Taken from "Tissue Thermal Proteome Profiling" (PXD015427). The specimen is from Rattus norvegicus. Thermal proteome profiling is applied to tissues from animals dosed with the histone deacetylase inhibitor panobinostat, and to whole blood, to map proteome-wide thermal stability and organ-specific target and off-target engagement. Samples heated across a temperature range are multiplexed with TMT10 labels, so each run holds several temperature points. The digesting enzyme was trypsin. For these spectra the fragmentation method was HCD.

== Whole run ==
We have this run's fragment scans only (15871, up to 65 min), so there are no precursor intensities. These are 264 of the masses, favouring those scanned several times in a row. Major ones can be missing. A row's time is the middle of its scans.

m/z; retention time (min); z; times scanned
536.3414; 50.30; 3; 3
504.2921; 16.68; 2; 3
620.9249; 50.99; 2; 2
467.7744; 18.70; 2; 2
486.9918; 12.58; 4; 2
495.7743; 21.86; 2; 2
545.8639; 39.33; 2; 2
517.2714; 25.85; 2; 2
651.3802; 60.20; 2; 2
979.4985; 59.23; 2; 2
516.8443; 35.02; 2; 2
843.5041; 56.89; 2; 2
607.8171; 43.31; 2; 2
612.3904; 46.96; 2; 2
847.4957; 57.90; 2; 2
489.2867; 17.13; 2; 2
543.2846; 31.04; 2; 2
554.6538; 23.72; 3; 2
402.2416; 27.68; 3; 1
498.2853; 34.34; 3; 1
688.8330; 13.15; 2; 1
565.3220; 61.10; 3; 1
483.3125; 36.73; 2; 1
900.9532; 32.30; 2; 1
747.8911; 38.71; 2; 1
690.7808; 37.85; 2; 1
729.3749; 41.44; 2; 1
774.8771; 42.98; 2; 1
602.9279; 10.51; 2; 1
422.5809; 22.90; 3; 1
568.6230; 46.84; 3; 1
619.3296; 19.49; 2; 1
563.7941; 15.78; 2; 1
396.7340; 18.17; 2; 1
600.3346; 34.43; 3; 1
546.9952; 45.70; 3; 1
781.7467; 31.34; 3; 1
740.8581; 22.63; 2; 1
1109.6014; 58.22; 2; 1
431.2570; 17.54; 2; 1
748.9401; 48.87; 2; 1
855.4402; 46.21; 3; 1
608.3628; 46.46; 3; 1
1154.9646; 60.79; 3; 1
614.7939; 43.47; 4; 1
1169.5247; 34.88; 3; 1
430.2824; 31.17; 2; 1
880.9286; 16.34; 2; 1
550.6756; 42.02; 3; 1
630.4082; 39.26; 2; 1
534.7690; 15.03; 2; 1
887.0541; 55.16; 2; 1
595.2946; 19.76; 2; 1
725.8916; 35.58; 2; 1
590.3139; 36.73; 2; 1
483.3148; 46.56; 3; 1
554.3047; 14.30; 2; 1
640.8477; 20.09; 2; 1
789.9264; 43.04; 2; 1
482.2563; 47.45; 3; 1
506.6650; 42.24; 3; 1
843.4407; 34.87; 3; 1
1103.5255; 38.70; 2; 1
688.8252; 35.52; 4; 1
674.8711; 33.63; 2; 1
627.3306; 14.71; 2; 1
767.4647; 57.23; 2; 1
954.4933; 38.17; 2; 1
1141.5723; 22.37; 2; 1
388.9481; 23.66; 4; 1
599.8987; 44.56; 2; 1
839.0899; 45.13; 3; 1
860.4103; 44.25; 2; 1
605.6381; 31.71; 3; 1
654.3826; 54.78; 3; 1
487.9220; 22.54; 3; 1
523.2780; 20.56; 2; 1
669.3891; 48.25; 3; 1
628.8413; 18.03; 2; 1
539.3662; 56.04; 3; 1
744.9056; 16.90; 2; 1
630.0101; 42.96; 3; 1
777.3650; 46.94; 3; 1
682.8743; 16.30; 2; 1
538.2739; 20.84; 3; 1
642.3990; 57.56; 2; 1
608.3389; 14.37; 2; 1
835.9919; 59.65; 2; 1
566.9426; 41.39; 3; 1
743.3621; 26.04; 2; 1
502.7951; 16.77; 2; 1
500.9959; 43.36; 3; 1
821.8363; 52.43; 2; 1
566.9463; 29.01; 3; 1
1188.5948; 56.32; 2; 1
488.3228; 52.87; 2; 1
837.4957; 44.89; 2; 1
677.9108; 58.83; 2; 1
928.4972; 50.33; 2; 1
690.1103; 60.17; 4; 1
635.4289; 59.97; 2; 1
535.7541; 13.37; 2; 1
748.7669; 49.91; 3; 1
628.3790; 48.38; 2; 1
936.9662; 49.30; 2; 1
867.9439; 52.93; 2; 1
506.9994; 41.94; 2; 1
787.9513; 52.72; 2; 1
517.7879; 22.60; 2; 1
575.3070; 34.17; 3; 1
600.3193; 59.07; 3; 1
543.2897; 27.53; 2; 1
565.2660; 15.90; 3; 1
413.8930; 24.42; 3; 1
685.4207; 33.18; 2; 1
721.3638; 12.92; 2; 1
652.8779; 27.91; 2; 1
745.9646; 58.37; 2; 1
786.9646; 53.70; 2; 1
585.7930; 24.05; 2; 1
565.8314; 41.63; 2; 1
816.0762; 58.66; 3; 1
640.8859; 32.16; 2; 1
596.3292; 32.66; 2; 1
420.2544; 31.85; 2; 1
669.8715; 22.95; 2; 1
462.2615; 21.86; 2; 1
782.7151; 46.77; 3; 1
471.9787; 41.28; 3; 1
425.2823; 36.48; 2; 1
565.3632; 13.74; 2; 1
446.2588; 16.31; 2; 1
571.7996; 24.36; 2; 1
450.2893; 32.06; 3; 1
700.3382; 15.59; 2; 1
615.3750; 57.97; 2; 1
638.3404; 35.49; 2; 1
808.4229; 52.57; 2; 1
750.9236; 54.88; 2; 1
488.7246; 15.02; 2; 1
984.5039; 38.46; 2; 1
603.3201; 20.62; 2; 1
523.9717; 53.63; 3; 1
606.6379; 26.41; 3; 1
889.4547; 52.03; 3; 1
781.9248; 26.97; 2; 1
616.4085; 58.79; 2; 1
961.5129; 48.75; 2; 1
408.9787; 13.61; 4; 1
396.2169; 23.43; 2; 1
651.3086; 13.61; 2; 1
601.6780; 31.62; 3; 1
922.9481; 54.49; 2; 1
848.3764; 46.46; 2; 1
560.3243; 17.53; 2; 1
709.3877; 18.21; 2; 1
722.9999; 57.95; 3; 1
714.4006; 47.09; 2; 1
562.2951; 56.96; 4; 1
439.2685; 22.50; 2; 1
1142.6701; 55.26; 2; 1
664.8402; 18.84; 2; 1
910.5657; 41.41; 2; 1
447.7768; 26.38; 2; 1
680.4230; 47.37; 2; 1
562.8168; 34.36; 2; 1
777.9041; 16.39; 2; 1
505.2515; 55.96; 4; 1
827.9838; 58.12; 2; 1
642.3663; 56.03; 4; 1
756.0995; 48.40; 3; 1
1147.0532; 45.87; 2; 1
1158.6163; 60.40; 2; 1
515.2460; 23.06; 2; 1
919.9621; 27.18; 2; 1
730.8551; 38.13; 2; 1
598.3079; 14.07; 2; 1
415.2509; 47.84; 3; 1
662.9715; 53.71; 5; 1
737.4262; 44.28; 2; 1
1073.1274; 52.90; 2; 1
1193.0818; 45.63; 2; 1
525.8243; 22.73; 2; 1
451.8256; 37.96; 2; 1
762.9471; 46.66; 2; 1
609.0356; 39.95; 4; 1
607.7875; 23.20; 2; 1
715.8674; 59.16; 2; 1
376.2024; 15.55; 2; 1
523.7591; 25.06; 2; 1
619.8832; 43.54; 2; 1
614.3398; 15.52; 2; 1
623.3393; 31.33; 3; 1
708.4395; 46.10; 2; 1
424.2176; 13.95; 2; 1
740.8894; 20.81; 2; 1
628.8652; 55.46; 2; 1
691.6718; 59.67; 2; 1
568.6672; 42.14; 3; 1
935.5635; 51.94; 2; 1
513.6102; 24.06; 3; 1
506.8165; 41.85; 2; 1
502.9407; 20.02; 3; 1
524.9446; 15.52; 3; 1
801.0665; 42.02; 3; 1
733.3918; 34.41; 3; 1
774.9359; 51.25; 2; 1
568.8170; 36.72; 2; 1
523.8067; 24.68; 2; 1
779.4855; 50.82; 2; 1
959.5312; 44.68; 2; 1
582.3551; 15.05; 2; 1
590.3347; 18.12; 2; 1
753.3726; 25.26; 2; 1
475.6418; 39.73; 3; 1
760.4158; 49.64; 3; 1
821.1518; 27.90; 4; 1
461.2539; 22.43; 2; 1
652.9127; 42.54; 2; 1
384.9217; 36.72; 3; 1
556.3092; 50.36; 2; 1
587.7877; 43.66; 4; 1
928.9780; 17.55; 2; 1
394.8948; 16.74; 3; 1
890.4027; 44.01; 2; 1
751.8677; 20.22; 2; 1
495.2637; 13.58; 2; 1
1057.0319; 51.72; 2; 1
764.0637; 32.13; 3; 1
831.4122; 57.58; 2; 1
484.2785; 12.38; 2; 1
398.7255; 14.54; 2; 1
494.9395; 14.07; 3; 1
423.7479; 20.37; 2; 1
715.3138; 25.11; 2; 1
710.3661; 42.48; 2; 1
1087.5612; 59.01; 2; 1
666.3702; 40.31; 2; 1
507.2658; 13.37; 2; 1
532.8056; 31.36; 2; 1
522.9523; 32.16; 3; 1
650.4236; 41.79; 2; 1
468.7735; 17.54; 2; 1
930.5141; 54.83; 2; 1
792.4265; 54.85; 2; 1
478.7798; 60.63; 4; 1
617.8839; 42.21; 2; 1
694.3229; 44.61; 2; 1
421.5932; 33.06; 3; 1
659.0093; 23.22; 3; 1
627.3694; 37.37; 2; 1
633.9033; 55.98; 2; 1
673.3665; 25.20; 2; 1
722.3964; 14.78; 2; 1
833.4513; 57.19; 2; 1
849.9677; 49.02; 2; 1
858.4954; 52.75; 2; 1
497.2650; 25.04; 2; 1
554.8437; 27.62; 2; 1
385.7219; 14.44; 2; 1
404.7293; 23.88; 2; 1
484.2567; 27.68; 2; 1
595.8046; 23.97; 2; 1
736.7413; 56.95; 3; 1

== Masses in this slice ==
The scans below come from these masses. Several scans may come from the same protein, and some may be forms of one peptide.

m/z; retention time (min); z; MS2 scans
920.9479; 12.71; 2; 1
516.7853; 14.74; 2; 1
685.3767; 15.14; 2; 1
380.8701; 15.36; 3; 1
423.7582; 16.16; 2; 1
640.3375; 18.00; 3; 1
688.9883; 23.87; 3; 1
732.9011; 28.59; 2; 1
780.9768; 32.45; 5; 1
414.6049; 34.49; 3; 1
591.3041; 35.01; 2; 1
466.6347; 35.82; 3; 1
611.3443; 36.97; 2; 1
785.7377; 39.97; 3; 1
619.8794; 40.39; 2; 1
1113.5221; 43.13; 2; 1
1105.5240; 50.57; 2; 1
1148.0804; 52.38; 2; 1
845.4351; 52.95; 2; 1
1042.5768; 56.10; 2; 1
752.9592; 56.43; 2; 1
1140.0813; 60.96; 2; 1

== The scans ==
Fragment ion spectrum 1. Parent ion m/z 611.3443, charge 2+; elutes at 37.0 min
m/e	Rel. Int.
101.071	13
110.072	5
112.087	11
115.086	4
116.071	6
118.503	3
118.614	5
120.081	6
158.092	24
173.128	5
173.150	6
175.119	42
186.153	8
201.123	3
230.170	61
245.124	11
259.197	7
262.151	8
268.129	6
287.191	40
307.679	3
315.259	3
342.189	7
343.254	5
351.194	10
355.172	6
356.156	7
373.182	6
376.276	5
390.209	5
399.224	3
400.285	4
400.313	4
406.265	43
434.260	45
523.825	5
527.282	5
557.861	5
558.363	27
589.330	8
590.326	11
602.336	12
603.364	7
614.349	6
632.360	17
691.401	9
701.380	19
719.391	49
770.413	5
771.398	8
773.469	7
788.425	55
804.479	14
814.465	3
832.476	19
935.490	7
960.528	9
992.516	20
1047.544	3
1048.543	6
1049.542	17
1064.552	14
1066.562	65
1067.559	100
Assignment: [TMT6plex]-GFPTSLQSR
Reliability: 0.99
Source protein: Polyunsaturated fatty acid lipoxygenase ALOX15 (Alox15, Q02759)
What each peak is:
ion	m/z
y1	175.119
y2	262.151
y3	390.209
y5	590.326
y7	788.425
y8	935.490
b1	287.191
b2	434.260
b4	632.360
b5	719.391
b6	832.476
b7	960.528
y1-NH3	158.092
y2-NH3	245.124
y3-NH3	373.182
y7-H2O	770.413
y7-NH3	771.398
b4-H2O	614.349
b5-H2O	701.380
b6-H2O	814.465
a1	259.197
a2	406.265
a5	691.401
a6	804.479
prec-H2O^2+	602.336
internal SL-CO	173.128
internal SL	201.123
internal PTSL	399.224
internal PTSLQ	527.282
imm Q	101.071
imm R-NH3	112.087
imm F	120.081
tag ion	230.170

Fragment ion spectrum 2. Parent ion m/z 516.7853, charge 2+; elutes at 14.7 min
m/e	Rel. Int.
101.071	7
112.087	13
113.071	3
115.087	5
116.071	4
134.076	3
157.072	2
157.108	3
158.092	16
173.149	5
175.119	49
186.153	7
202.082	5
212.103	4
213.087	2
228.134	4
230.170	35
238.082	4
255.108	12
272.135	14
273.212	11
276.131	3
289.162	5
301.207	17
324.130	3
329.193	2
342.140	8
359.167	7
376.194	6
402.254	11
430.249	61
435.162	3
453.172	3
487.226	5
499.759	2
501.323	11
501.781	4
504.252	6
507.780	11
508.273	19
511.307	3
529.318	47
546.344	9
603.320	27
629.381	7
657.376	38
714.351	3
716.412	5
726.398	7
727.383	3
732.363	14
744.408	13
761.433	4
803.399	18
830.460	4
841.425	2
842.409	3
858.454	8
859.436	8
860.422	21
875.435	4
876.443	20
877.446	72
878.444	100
Assignment: [TMT6plex]-AEVQSNR
Reliability: 0.99
Source protein: Signal transducer and activator of transcription 5B (Stat5b, P52632) (or a close relative)
What each peak is:
ion	m/z
y1	175.119
y2	289.162
y3	376.194
y4	504.252
y5	603.320
y6	732.363
b1	301.207
b2	430.249
b3	529.318
b4	657.376
b5	744.408
b6	858.454
y1-H2O	157.108
y1-NH3	158.092
y2-NH3	272.135
y3-NH3	359.167
y4-NH3	487.226
y6-H2O	714.351
b3-H2O	511.307
b5-H2O	726.398
b5-NH3	727.383
b6-NH3	841.425
a1	273.212
a2	402.254
a3	501.323
a4	629.381
a5	716.412
a6	830.460
prec-H2O^2+	507.780
prec-NH3^2+	508.273
internal SN	202.082
internal VQ	228.134
imm Q	101.071
imm R-NH3	112.087
tag ion	230.170

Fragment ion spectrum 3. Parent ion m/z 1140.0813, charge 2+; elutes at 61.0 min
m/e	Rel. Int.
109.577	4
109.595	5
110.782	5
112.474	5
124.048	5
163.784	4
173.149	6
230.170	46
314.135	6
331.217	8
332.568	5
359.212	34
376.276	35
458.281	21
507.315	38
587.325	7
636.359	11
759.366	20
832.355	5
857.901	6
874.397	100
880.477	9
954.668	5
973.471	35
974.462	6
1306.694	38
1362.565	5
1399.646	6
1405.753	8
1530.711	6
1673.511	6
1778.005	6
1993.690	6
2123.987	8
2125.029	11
Assignment: [TMT6plex]-EVEGDDVPESIMLEMK[TMT6plex]
Reliability: 0.99
Source protein: Heterogeneous nuclear ribonucleoprotein U-like protein 2 (Hnrnpul2, A6HZV0)
What each peak is:
ion	m/z
y1	376.276
y2	507.315
y3	636.359
y5	880.477
y9	1306.694
y10	1405.753
b1	359.212
b2	458.281
b3	587.325
b5	759.366
b6	874.397
b7	973.471
b12	1530.711
a1	331.217
internal PES	314.135
tag ion	230.170

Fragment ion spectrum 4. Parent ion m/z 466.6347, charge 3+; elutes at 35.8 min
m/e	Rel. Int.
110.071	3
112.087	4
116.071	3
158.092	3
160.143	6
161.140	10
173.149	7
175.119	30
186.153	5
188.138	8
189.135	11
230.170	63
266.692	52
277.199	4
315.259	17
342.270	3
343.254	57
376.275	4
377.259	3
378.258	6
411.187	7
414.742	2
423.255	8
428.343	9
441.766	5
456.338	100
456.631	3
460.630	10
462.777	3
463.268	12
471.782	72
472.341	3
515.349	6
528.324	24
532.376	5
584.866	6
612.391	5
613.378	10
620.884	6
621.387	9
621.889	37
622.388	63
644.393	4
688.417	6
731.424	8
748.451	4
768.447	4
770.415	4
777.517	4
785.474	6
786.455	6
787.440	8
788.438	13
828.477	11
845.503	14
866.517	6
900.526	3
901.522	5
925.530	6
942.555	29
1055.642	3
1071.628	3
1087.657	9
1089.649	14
Assignment: [TMT6plex]-LLPPSEK[TMT6plex]R
Reliability: 0.99
Source protein: Heterogeneous nuclear ribonucleoprotein U-like protein 2 (Hnrnpul2, A6HZV0)
What each peak is:
ion	m/z
y1	175.119
y2	532.376
y2^2+	266.692
y4	748.451
y5	845.503
y5^2+	423.255
y6	942.555
y6^2+	471.782
y7	1055.642
y7^2+	528.324
b1	343.254
b2	456.338
b6	866.517
b7^2+	612.391
y1-NH3	158.092
y2-NH3	515.349
y3-NH3	644.393
y4-NH3	731.424
y5-NH3	828.477
y5-NH3^2+	414.742
y6-NH3	925.530
y6-H2O^2+	462.777
y6-NH3^2+	463.268
a1	315.259
a2	428.343
prec-H2O^3+	460.630
internal PPSE	411.187
internal PPSEK[TMT6plex]	768.447
imm R-NH3	112.087
tag ion	230.170

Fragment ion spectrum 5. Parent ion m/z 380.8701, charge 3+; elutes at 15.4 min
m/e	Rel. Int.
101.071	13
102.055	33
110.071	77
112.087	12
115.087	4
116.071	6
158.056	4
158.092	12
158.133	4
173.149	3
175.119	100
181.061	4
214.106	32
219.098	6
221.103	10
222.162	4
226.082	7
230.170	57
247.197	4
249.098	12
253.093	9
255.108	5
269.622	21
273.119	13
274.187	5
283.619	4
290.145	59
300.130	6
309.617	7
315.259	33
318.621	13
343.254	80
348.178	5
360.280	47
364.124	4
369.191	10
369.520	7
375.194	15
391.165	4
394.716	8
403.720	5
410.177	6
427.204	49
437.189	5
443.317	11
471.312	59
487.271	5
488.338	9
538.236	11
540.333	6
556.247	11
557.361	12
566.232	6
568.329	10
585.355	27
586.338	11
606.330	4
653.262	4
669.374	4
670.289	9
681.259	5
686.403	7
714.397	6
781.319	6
Assignment: [TMT6plex]-LQNEHDR
Reliability: 0.99
Source protein: Coiled-coil domain-containing protein 88B (Ccdc88b, D3ZTC4)
What each peak is:
ion	m/z
y1	175.119
y2	290.145
y3	427.204
y3^2+	214.106
y4	556.247
y5	670.289
b1	343.254
b2	471.312
b3	585.355
b4	714.397
y1-NH3	158.092
y2-NH3	273.119
y3-NH3	410.177
y4-H2O	538.236
y4-H2O^2+	269.622
y5-NH3	653.262
y6-NH3	781.319
y6-NH3^2+	391.165
b3-NH3	568.329
a1	315.259
a2	443.317
a3	557.361
a4	686.403
prec-NH3^3+	375.194
internal HD	253.093
imm Q	101.071
imm E	102.055
imm H	110.071
imm R-NH3	112.087
tag ion	230.170

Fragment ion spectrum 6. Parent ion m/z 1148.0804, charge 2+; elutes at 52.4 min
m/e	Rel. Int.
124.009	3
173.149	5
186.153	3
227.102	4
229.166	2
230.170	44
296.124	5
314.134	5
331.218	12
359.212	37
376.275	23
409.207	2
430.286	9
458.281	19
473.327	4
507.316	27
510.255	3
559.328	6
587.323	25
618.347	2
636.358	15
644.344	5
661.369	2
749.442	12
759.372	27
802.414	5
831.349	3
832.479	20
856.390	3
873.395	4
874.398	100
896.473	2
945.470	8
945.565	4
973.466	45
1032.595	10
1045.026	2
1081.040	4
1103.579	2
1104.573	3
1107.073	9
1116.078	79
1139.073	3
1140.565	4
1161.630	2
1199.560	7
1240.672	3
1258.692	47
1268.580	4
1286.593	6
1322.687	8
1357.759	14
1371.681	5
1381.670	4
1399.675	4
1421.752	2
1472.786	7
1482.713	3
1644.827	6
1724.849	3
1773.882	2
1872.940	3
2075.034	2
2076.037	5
Against scan 3, this peptide measures about 16.00 Da heavier. The peaks in common include scan 3's b2, b3, b5, b6, b7, y1, y2 and y3. Shifted by that mass: scan 3's y5 to 896.473, y9 to 1322.687, y10 to 1421.752.
Assignment: [TMT6plex]-EVEGDDVPESIM[Oxidation]LEMK[TMT6plex]
Reliability: 0.99
Source protein: Heterogeneous nuclear ribonucleoprotein U-like protein 2 (Hnrnpul2, A6HZV0)
What each peak is:
ion	m/z
y1	376.275
y2	507.316
y3	636.358
y4	749.442
y5	896.473
y9	1322.687
y10	1421.752
b1	359.212
b2	458.281
b3	587.323
b4	644.344
b5	759.372
b6	874.398
b7	973.466
b9	1199.560
b10	1286.593
b11	1399.675
y3-H2O	618.347
y5-CH4SO	832.479
y6-CH4SO	945.565
y7-CH4SO	1032.595
y8-CH4SO	1161.630
y9-CH4SO	1258.692
y10-CH4SO	1357.759
y11-CH4SO	1472.786
y13-CH4SO	1644.827
y14-CH4SO	1773.882
y15-CH4SO	1872.940
b6-H2O	856.390
b10-H2O	1268.580
b11-H2O	1381.670
b12-CH4SO	1482.713
b14-CH4SO	1724.849
a1	331.218
a2	430.286
a3	559.328
a7	945.470
a11	1371.681
prec-CH4SO^2+	1116.078
prec-H2O^2+	1139.073
internal PE	227.102
internal PES-H2O	296.124
internal PES	314.134
tag ion	230.170

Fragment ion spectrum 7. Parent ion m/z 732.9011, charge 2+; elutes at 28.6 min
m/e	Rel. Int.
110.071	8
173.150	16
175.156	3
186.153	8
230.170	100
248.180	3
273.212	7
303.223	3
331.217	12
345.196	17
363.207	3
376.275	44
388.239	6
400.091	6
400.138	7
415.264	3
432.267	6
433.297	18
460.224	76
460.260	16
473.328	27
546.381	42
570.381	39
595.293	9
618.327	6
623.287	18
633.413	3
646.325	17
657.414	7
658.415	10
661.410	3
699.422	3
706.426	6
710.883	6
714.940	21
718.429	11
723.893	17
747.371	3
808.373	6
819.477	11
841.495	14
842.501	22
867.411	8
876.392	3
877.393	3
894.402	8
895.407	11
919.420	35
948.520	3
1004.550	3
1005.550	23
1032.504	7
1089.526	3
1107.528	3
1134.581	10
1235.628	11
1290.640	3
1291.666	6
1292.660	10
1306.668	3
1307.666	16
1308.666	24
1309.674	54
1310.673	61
Assignment: [TMT6plex]-TEGETGDLGK[TMT6plex]
Reliability: 0.99
Source protein: Chromodomain helicase DNA binding protein 3 (Chd3, A0A8I6GIY0)
What each peak is:
ion	m/z
y1	376.275
y2	433.297
y3	546.381
y4	661.410
y5	718.429
y6	819.477
y7	948.520
y8	1005.550
y9	1134.581
b1	331.217
b2	460.260
b4	646.325
b5	747.371
b7	919.420
b8	1032.504
b9	1089.526
a1	303.223
a2	432.267
a4	618.327
prec-H2O^2+	723.893
tag ion	230.170

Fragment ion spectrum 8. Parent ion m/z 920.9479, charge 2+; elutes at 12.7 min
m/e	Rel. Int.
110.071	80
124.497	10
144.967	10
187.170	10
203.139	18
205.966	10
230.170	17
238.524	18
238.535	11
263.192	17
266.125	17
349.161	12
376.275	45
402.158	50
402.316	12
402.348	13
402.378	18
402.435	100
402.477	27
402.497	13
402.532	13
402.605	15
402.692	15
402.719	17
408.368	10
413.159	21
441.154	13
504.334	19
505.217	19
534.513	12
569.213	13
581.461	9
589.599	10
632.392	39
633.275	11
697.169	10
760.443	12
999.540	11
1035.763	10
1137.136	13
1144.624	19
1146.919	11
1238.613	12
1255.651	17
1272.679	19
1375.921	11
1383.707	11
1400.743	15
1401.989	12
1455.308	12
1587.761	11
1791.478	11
Assignment: [Acetyl]-M[Oxidation]NHQQQQQQQQK[TMT6plex]
Reliability: 0.99
Source protein: Ubiquitin carboxyl-terminal hydrolase 7 (Usp7, Q4VSI4)
What each peak is:
ion	m/z
y1	376.275
y2	504.334
y3	632.392
y4	760.443
y7	1144.624
y8	1272.679
y9	1400.743
b3	441.154
b4	569.213
y6-NH3	999.540
y8-NH3	1255.651
y9-NH3	1383.707
b4-CH4SO	505.217
b5-CH4SO	633.275
a3	413.159
imm H	110.071
tag ion	230.170

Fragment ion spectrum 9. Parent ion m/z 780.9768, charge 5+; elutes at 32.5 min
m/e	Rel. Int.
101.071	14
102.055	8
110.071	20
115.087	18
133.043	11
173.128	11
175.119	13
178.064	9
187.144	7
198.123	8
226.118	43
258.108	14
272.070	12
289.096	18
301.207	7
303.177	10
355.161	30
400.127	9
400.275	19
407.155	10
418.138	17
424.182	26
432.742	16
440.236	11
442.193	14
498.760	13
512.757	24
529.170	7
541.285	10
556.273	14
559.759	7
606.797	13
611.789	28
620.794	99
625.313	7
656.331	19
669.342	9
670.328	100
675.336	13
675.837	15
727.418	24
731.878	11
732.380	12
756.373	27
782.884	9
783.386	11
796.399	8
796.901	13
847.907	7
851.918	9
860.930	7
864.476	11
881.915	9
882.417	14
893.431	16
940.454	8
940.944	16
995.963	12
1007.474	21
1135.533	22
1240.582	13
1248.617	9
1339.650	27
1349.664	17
Assignment: [TMT6plex]-AVPTEHC[Carbamidomethyl]SEVPQESLQC[Carbamidomethyl]QEITIQNHSQTHQR
Reliability: 0.99
Source protein: Hemogen (Hemgn, Q6AZ54)
What each peak is:
ion	m/z
y1	175.119
y2	303.177
y3	440.236
y4	541.285
y5	669.342
y6	756.373
y7	893.431
y8	1007.474
y9	1135.533
y10	1248.617
y11	1349.664
y11^2+	675.336
y12^2+	731.878
y13^2+	796.399
b1	301.207
b2	400.275
b5	727.418
b6	864.476
b6^2+	432.742
b7^2+	512.757
b8^2+	556.273
b9	1240.582
b9^2+	620.794
b10	1339.650
b10^2+	670.328
b12^2+	782.884
y9-NH3^2+	559.759
y14-NH3^2+	851.918
y16-NH3^2+	995.963
b9-H2O^2+	611.789
b14-H2O^2+	881.915
internal PQ-CO	198.123
internal PQ	226.118
internal QE	258.108
internal QC[Carbamidomethyl]	289.096
internal PQE	355.161
internal C[Carbamidomethyl]QE-H2O	400.127
internal C[Carbamidomethyl]QE	418.138
internal PQES	442.193
imm Q	101.071
imm E	102.055
imm H	110.071
imm C(cam)	133.043
y11^2+ iso1	675.837
y12^2+ iso1	732.380
b12^2+ iso1	783.386
y13^2+ iso1	796.901
b14-H2O^2+ iso1	882.417

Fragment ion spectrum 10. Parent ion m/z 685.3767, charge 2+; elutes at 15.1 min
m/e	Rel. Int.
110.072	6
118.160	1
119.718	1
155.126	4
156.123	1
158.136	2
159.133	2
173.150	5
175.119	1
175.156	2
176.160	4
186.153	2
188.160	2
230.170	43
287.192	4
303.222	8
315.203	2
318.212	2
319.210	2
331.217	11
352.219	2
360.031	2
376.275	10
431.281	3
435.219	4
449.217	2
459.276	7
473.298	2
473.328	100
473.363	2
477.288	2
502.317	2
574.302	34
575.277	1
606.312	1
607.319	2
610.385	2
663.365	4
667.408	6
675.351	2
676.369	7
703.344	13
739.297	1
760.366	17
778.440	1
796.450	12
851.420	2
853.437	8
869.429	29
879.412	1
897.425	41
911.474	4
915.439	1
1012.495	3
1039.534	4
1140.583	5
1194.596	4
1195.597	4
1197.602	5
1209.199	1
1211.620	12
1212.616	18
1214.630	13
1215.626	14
Assignment: [TMT6plex]-TQDEGHPK[TMT6plex]
Reliability: 0.99
Source protein: peptidylprolyl isomerase (Fkbp7, A0A8I6A5N3)
What each peak is:
ion	m/z
y1	376.275
y2	473.328
y3	610.385
y4	667.408
y5	796.450
y6	911.474
y7	1039.534
b1	331.217
b2	459.276
b3	574.302
b4	703.344
b5	760.366
b6	897.425
b6^2+	449.217
y5-H2O	778.440
b6-H2O	879.412
a1	303.222
a2	431.281
a4	675.351
a6	869.429
prec-H2O^2+	676.369
imm H	110.072
tag ion	230.170

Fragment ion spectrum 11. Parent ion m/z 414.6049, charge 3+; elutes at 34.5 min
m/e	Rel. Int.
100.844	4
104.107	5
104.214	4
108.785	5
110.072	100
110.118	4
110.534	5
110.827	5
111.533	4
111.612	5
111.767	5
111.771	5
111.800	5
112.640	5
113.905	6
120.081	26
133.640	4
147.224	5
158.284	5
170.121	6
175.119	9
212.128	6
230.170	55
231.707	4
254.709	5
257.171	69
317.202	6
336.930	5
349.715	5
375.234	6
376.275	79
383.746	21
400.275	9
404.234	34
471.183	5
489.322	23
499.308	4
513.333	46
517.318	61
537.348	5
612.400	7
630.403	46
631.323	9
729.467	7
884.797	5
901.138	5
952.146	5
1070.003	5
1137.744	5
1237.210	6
Assignment: [TMT6plex]-SSILVHK[TMT6plex]
Reliability: 0.45
Other candidates: [TMT6plex]-SSLLVHK[TMT6plex], probability 0.45
The I/L forms fit the peaks equally well.
Source protein: Kinetochore scaffold 1 (Knl1, D3Z896)
What each peak is under the best match:
ion	m/z
y1	376.275
y2	513.333
y2^2+	257.171
y3	612.400
b1	317.202
b2	404.234
b3	517.318
b4	630.403
b5	729.467
b3-H2O	499.308
a3	489.322
imm H	110.072
tag ion	230.170

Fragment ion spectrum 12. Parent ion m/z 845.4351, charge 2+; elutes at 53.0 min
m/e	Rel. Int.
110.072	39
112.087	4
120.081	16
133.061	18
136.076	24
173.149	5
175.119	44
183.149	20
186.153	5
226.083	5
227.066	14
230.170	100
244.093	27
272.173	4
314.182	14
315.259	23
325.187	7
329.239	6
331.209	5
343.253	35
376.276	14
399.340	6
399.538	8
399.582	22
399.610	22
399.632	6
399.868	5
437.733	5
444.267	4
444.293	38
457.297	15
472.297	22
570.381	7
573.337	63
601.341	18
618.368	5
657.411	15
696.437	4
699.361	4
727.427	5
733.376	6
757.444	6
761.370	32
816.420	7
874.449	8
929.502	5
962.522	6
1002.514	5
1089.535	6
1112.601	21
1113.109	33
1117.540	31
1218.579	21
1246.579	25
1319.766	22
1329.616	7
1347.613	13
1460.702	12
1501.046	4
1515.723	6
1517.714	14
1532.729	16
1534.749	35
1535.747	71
Assignment: [TMT6plex]-LEEC[Carbamidomethyl]IQDELGVR
Reliability: 0.99
Source protein: Regulator of microtubule dynamics protein 2 (Rmdn2, Q498D5)
What each peak is:
ion	m/z
y1	175.119
y3	331.209
y4	444.293
y5	573.337
y7	816.420
y8	929.502
y9	1089.535
y10	1218.579
y11	1347.613
b1	343.253
b2	472.297
b3	601.341
b4	761.370
b5	874.449
b6	1002.514
b7	1117.540
b8	1246.579
y3-NH3	314.182
y11-H2O	1329.616
a1	315.259
a4	733.376
imm R-NH3	112.087
tag ion	230.170

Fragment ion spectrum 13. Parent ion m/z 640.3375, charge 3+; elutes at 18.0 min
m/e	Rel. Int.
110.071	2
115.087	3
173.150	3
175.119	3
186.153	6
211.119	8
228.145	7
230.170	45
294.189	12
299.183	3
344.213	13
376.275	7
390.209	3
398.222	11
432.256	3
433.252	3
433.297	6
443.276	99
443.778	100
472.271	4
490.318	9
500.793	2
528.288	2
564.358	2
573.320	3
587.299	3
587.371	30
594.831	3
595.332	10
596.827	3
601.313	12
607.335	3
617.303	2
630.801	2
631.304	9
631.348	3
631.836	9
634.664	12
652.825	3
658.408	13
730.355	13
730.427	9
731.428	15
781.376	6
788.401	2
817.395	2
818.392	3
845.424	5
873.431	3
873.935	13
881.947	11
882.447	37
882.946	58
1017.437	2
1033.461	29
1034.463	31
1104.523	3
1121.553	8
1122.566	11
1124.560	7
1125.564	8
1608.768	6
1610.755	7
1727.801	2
Assignment: [TMT6plex]-NQEESTDARAPGGK[TMT6plex] with an M+1 precursor
Reliability: 0.99
Source protein: Protein flightless-1 homolog (Flii, Q5RKI5)
What each peak is:
ion	m/z
y1	376.275
y2	433.297
y3	490.318
y4	587.371
y4^2+	294.189
y5	658.408
y7^2+	443.276
y8^2+	500.793
y10^2+	594.831
b1	344.213
b2	472.271
b3	601.313
b4	730.355
b5	817.395
b7	1033.461
b9^2+	630.801
a3	573.320
internal ARA	299.183
tag ion	230.170
y7^2+ iso1	443.778
y10^2+ iso1	595.332
b9^2+ iso1	631.304
b5 iso1	818.392
b7 iso1	1034.463

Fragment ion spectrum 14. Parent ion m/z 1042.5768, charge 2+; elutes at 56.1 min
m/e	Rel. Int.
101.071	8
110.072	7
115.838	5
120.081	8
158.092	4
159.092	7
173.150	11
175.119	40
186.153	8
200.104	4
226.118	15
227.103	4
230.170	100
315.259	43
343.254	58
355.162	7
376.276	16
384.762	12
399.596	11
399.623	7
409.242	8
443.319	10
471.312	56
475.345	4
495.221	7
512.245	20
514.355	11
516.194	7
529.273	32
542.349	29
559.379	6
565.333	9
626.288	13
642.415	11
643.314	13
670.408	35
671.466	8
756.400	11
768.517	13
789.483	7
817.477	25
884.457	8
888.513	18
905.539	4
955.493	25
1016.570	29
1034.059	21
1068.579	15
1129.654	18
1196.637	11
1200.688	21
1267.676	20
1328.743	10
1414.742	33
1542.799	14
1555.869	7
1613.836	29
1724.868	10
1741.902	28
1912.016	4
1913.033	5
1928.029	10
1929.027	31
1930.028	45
Assignment: [TMT6plex]-IQAQFAQLAQLNPQER
Reliability: 0.99
Source protein: Signal transducer and activator of transcription 5B (Stat5b, P52632)
What each peak is:
ion	m/z
y1	175.119
y4	529.273
y5	643.314
y6	756.400
y7	884.457
y8	955.493
y9	1068.579
y10	1196.637
y11	1267.676
y12	1414.742
y13	1542.799
y14	1613.836
y15	1741.902
b1	343.254
b2	471.312
b3	542.349
b4	670.408
b5	817.477
b6	888.513
b7	1016.570
b8	1129.654
b9	1200.688
b10	1328.743
b12	1555.869
y1-NH3	158.092
y4-NH3	512.245
y5-NH3	626.288
y15-NH3	1724.868
a1	315.259
a2	443.319
a3	514.355
a4	642.415
a5	789.483
prec-NH3^2+	1034.059
internal QA	200.104
internal PQ	226.118
internal PQE	355.162
imm Q	101.071
imm F	120.081
tag ion	230.170

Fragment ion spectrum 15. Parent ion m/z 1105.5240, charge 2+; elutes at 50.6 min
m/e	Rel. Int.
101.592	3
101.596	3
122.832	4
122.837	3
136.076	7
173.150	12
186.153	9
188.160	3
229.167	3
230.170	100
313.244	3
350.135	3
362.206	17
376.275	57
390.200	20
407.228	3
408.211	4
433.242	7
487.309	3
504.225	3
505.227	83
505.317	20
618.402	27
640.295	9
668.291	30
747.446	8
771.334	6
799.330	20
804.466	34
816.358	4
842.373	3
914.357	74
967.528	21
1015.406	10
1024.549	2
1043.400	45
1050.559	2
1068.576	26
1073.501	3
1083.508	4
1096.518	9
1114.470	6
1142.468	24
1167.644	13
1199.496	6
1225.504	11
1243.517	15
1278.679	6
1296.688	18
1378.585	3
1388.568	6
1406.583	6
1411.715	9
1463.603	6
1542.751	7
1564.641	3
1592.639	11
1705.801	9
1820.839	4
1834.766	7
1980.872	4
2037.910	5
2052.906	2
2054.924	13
Assignment: [TMT6plex]-C[Carbamidomethyl]DYMDEVTYGELEK[TMT6plex]
Reliability: 0.99
Source protein: Heterogeneous nuclear ribonucleoprotein U-like protein 2 (Hnrnpul2, A6HZV0)
What each peak is:
ion	m/z
y1	376.275
y2	505.317
y3	618.402
y4	747.446
y5	804.466
y6	967.528
y7	1068.576
y8	1167.644
y9	1296.688
y10	1411.715
y11	1542.751
y13	1820.839
b1	390.200
b2	505.227
b3	668.291
b4	799.330
b5	914.357
b6	1043.400
b7	1142.468
b8	1243.517
b9	1406.583
b10	1463.603
b11	1592.639
b13	1834.766
y2-H2O	487.309
y7-H2O	1050.559
y9-H2O	1278.679
b8-H2O	1225.504
b9-H2O	1388.568
a1	362.206
a3	640.295
a4	771.334
a6	1015.406
a7	1114.470
a9	1378.585
a11	1564.641
prec-H2O^2+	1096.518
internal YGE	350.135
imm Y	136.076
tag ion	230.170

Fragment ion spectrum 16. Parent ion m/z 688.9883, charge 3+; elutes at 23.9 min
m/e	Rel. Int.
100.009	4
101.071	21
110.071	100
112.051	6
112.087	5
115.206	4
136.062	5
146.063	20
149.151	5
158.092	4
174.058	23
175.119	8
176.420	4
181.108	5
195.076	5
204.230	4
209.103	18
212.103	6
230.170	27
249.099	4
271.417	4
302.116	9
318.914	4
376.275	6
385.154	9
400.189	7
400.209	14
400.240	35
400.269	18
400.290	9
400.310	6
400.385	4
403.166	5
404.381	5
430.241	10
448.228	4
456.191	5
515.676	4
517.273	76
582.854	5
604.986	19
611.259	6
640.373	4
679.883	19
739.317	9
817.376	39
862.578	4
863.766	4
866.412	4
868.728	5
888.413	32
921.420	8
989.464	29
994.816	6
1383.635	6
Assignment: [Acetyl]-MQTAHAGLSHTAGGADSPTGR
Reliability: 0.99
Source protein: L antigen family member 3 (Lage3, A6KRQ5)
What each peak is:
ion	m/z
y1	175.119
y4	430.241
y5	517.273
y9	817.376
y10	888.413
y11	989.464
b1	174.058
b2	302.116
b3	403.166
b5	611.259
b7	739.317
y1-NH3	158.092
y9-H2O^2+	400.189
b3-H2O	385.154
b4-H2O	456.191
b9-H2O	921.420
a1	146.063
internal AH-CO	181.108
internal AH	209.103
imm Q	101.071
imm H	110.071
imm R-NH3	112.087

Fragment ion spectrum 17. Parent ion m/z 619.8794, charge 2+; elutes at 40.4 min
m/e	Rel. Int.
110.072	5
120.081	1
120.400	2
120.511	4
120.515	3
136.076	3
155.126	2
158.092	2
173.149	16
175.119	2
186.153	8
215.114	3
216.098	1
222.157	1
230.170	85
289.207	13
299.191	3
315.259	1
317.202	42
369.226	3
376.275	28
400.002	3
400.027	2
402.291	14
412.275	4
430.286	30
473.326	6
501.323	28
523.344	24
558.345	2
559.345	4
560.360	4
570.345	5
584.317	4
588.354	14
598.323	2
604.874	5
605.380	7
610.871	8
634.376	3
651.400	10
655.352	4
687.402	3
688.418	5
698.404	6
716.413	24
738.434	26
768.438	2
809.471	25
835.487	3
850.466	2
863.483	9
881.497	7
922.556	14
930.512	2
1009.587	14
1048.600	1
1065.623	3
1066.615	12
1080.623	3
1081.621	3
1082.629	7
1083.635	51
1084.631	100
Assignment: [TMT6plex]-SLASQFK[TMT6plex]
Reliability: 0.99
Source protein: Developmentally-regulated GTP-binding protein 2 (Drg2, A6HF46)
What each peak is:
ion	m/z
y1	376.275
y2	523.344
y3	651.400
y4	738.434
y5	809.471
y6	922.556
b1	317.202
b2	430.286
b3	501.323
b4	588.354
b5	716.413
b6	863.483
y3-NH3	634.376
b2-H2O	412.275
b4-H2O	570.345
b5-H2O	698.404
a1	289.207
a2	402.291
a3	473.326
a4	560.360
a5	688.418
a6	835.487
prec-H2O^2+	610.871
internal SQ	216.098
imm F	120.081
tag ion	230.170

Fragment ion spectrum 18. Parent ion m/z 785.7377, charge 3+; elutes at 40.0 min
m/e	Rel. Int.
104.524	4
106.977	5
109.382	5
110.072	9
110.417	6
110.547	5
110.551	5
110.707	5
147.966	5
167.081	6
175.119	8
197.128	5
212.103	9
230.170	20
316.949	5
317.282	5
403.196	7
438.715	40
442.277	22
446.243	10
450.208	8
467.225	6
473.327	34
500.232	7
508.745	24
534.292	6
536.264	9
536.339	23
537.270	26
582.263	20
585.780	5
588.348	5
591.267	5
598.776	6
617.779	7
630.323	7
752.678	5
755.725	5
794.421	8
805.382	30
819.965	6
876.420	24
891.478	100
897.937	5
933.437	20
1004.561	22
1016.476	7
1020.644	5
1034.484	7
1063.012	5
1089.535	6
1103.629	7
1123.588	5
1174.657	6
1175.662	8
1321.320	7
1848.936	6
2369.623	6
Assignment: [TMT6plex]-FC[Carbamidomethyl]PGNAGTM[Oxidation]AVLPSGAHPVAR
Reliability: 0.99
Source protein: L antigen family member 3 (Lage3, A6KRQ5)
What each peak is:
ion	m/z
y1	175.119
y4	442.277
y8	794.421
y9	891.478
y9^2+	446.243
y10	1004.561
y11	1103.629
y12	1174.657
b2	537.270
b5	805.382
b6	876.420
b7	933.437
b8	1034.484
b8-H2O	1016.476
internal PV	197.128
internal PSGAH	450.208
imm H	110.072
tag ion	230.170
y12 iso1	1175.662

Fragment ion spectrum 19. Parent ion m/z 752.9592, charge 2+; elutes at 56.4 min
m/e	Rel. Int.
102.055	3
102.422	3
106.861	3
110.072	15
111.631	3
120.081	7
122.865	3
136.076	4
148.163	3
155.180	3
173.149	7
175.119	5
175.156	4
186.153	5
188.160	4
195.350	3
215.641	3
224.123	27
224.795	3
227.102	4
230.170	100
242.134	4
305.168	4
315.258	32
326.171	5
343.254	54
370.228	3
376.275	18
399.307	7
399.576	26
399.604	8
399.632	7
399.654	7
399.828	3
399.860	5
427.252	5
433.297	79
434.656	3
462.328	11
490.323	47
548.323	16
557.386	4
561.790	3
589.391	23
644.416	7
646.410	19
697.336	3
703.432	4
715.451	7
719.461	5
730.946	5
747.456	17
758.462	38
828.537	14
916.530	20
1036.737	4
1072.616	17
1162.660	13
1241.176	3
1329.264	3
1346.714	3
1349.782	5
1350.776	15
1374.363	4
Assignment: [TMT6plex]-LFVGTPIDGK[TMT6plex]
Reliability: 0.99
Source protein: Plexin-A1 (Plxna1, A0A8I6AGW9)
What each peak is:
ion	m/z
y1	376.275
y2	433.297
y3	548.323
y5	758.462
y7	916.530
y9	1162.660
b1	343.254
b2	490.323
b3	589.391
b4	646.410
b5	747.456
b8	1072.616
a1	315.258
a2	462.328
a5	719.461
internal PID	326.171
imm F	120.081
tag ion	230.170

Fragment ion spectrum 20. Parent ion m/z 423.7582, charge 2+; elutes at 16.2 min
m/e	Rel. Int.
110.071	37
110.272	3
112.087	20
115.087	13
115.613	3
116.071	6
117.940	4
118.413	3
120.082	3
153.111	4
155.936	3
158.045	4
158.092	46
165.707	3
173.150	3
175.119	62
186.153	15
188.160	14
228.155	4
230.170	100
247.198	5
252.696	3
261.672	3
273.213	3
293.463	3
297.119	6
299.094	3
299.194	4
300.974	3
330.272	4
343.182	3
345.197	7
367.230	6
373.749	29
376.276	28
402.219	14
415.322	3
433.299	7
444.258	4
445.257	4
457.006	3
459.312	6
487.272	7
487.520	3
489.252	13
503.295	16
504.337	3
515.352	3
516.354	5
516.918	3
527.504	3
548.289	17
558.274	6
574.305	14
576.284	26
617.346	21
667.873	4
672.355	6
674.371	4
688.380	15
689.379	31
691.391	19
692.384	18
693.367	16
Assignment: no confident match

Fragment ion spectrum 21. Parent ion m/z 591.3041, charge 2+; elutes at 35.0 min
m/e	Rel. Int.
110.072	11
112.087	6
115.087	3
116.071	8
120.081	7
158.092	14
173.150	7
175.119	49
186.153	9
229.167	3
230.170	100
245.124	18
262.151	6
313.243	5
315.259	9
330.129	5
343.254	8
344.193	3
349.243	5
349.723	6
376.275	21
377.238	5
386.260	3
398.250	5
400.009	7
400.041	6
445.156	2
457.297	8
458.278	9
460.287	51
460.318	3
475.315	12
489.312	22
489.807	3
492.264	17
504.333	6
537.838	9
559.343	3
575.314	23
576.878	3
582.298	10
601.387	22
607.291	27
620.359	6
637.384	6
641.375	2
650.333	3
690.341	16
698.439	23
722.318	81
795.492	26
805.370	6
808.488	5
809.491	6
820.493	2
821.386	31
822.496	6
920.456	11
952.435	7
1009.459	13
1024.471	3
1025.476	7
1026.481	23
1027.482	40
Assignment: [TMT6plex]-FDDDVVSR
Reliability: 0.99
Source protein: Ubiquitin carboxyl-terminal hydrolase 7 (Usp7, Q4VSI4)
What each peak is:
ion	m/z
y1	175.119
y2	262.151
y4	460.287
y5	575.314
y6	690.341
y7	805.370
b1	377.238
b2	492.264
b3	607.291
b4	722.318
b5	821.386
b6	920.456
y1-NH3	158.092
y2-NH3	245.124
y3-NH3	344.193
a1	349.243
prec-H2O^2+	582.298
internal DDV	330.129
internal DDDV	445.156
imm R-NH3	112.087
imm F	120.081
tag ion	230.170
Likely interfering peptide: [TMT6plex]-LNYK[TMT6plex]PPPQK[TMT6plex], charge 3, m/z 591.37; its peaks: y1 376.275, b2 457.297, y2 504.333, y3 601.387, b3 620.359, y4 698.439, y5 795.492

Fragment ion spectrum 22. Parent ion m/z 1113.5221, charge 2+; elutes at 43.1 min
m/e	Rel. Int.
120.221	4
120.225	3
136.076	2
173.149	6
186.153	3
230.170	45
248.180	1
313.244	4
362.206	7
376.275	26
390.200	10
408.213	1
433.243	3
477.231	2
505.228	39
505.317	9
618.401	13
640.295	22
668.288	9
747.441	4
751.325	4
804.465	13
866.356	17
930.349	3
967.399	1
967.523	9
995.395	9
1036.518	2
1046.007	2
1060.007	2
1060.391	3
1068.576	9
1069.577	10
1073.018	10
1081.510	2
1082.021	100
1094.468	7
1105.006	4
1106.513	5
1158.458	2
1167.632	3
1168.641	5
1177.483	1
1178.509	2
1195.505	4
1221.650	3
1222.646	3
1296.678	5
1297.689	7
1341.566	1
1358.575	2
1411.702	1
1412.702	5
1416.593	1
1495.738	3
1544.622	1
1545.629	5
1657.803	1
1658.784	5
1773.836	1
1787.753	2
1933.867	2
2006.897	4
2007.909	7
Against scan 15, the neutral mass is about 16.00 Da heavier. Recurring here: that scan's y3, y4, y5, y6, y7, y8, y9 and y10. Shifted by that mass: that scan's b5 to 930.349, b7 to 1158.458.
Assignment: [TMT6plex]-C[Carbamidomethyl]DYM[Oxidation]DEVTYGELEK[TMT6plex]
Reliability: 0.99
Source protein: Heterogeneous nuclear ribonucleoprotein U-like protein 2 (Hnrnpul2, A6HZV0)
What each peak is:
ion	m/z
y1	376.275
y2	505.317
y3	618.401
y4	747.441
y5	804.465
y6	967.523
y7	1068.576
y8	1167.632
y9	1296.678
y10	1411.702
b1	390.200
b2	505.228
b3	668.288
b5	930.349
b7	1158.458
y12-CH4SO	1657.803
b4-CH4SO	751.325
b5-CH4SO	866.356
b6-CH4SO	995.395
b7-CH4SO	1094.468
b8-CH4SO	1195.505
b9-CH4SO	1358.575
a1	362.206
a2	477.231
a3	640.295
prec-CH4SO^2+	1081.510
prec-NH3^2+	1105.006
imm Y	136.076
tag ion	230.170
y7 iso1	1069.577
y8 iso1	1168.641
y9 iso1	1297.689

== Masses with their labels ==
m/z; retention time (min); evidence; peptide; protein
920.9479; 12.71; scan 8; [Acetyl]-M[Oxidation]NHQQQQQQQQK[TMT6plex]; Usp7
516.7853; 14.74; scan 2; [TMT6plex]-AEVQSNR; Stat5b (or a close relative)
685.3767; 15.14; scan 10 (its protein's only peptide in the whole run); [TMT6plex]-TQDEGHPK[TMT6plex]; Fkbp7 (rests on one peptide)
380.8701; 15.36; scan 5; [TMT6plex]-LQNEHDR; Ccdc88b
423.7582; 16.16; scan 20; unknown; -
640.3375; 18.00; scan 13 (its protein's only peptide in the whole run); [TMT6plex]-NQEESTDARAPGGK[TMT6plex] with an M+1 precursor; Flii (rests on one peptide)
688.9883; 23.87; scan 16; [Acetyl]-MQTAHAGLSHTAGGADSPTGR; Lage3
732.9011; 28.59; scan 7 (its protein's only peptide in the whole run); [TMT6plex]-TEGETGDLGK[TMT6plex]; Chd3 (rests on one peptide)
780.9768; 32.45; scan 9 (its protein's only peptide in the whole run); [TMT6plex]-AVPTEHC[Carbamidomethyl]SEVPQESLQC[Carbamidomethyl]QEITIQNHSQTHQR; Hemgn (rests on one peptide)
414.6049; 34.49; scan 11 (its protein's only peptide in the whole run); [TMT6plex]-SSILVHK[TMT6plex] (I or L uncertain); Knl1 (rests on one peptide)
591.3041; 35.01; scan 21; [TMT6plex]-FDDDVVSR; Usp7
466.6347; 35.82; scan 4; [TMT6plex]-LLPPSEK[TMT6plex]R; Hnrnpul2
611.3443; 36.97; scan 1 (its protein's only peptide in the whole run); [TMT6plex]-GFPTSLQSR; Alox15 (rests on one peptide)
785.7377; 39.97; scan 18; [TMT6plex]-FC[Carbamidomethyl]PGNAGTM[Oxidation]AVLPSGAHPVAR; Lage3
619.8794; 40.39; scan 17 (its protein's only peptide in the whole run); [TMT6plex]-SLASQFK[TMT6plex]; Drg2 (rests on one peptide)
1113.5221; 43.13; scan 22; [TMT6plex]-C[Carbamidomethyl]DYM[Oxidation]DEVTYGELEK[TMT6plex]; Hnrnpul2
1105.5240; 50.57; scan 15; [TMT6plex]-C[Carbamidomethyl]DYMDEVTYGELEK[TMT6plex]; Hnrnpul2
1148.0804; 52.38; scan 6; [TMT6plex]-EVEGDDVPESIM[Oxidation]LEMK[TMT6plex]; Hnrnpul2
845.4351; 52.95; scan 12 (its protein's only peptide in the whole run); [TMT6plex]-LEEC[Carbamidomethyl]IQDELGVR; Rmdn2 (rests on one peptide)
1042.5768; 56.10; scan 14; [TMT6plex]-IQAQFAQLAQLNPQER; Stat5b
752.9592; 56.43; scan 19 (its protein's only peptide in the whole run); [TMT6plex]-LFVGTPIDGK[TMT6plex]; Plxna1 (rests on one peptide)
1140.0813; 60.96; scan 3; [TMT6plex]-EVEGDDVPESIMLEMK[TMT6plex]; Hnrnpul2

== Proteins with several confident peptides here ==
- Scans 2 and 14: 2 peptides of Signal transducer and activator of transcription 5B (Stat5b, P52632). These scans cover residues 182-197 and 517-523 of its 786 residues. 1 of the peptides could also come from a close relative.
- Scans 3, 4, 6, 15 and 22: 3 peptides of Heterogeneous nuclear ribonucleoprotein U-like protein 2 (Hnrnpul2, A6HZV0). These scans cover residues 589-604, 613-626 and 643-650 of its 758 residues.
- Scans 8 and 21: 2 peptides of Ubiquitin carboxyl-terminal hydrolase 7 (Usp7, Q4VSI4). These scans cover residues 1-12 and 481-488 of its 1103 residues.
- Scans 16 and 18: 2 peptides of L antigen family member 3 (Lage3, A6KRQ5). These scans cover residues 1-42 of its 148 residues.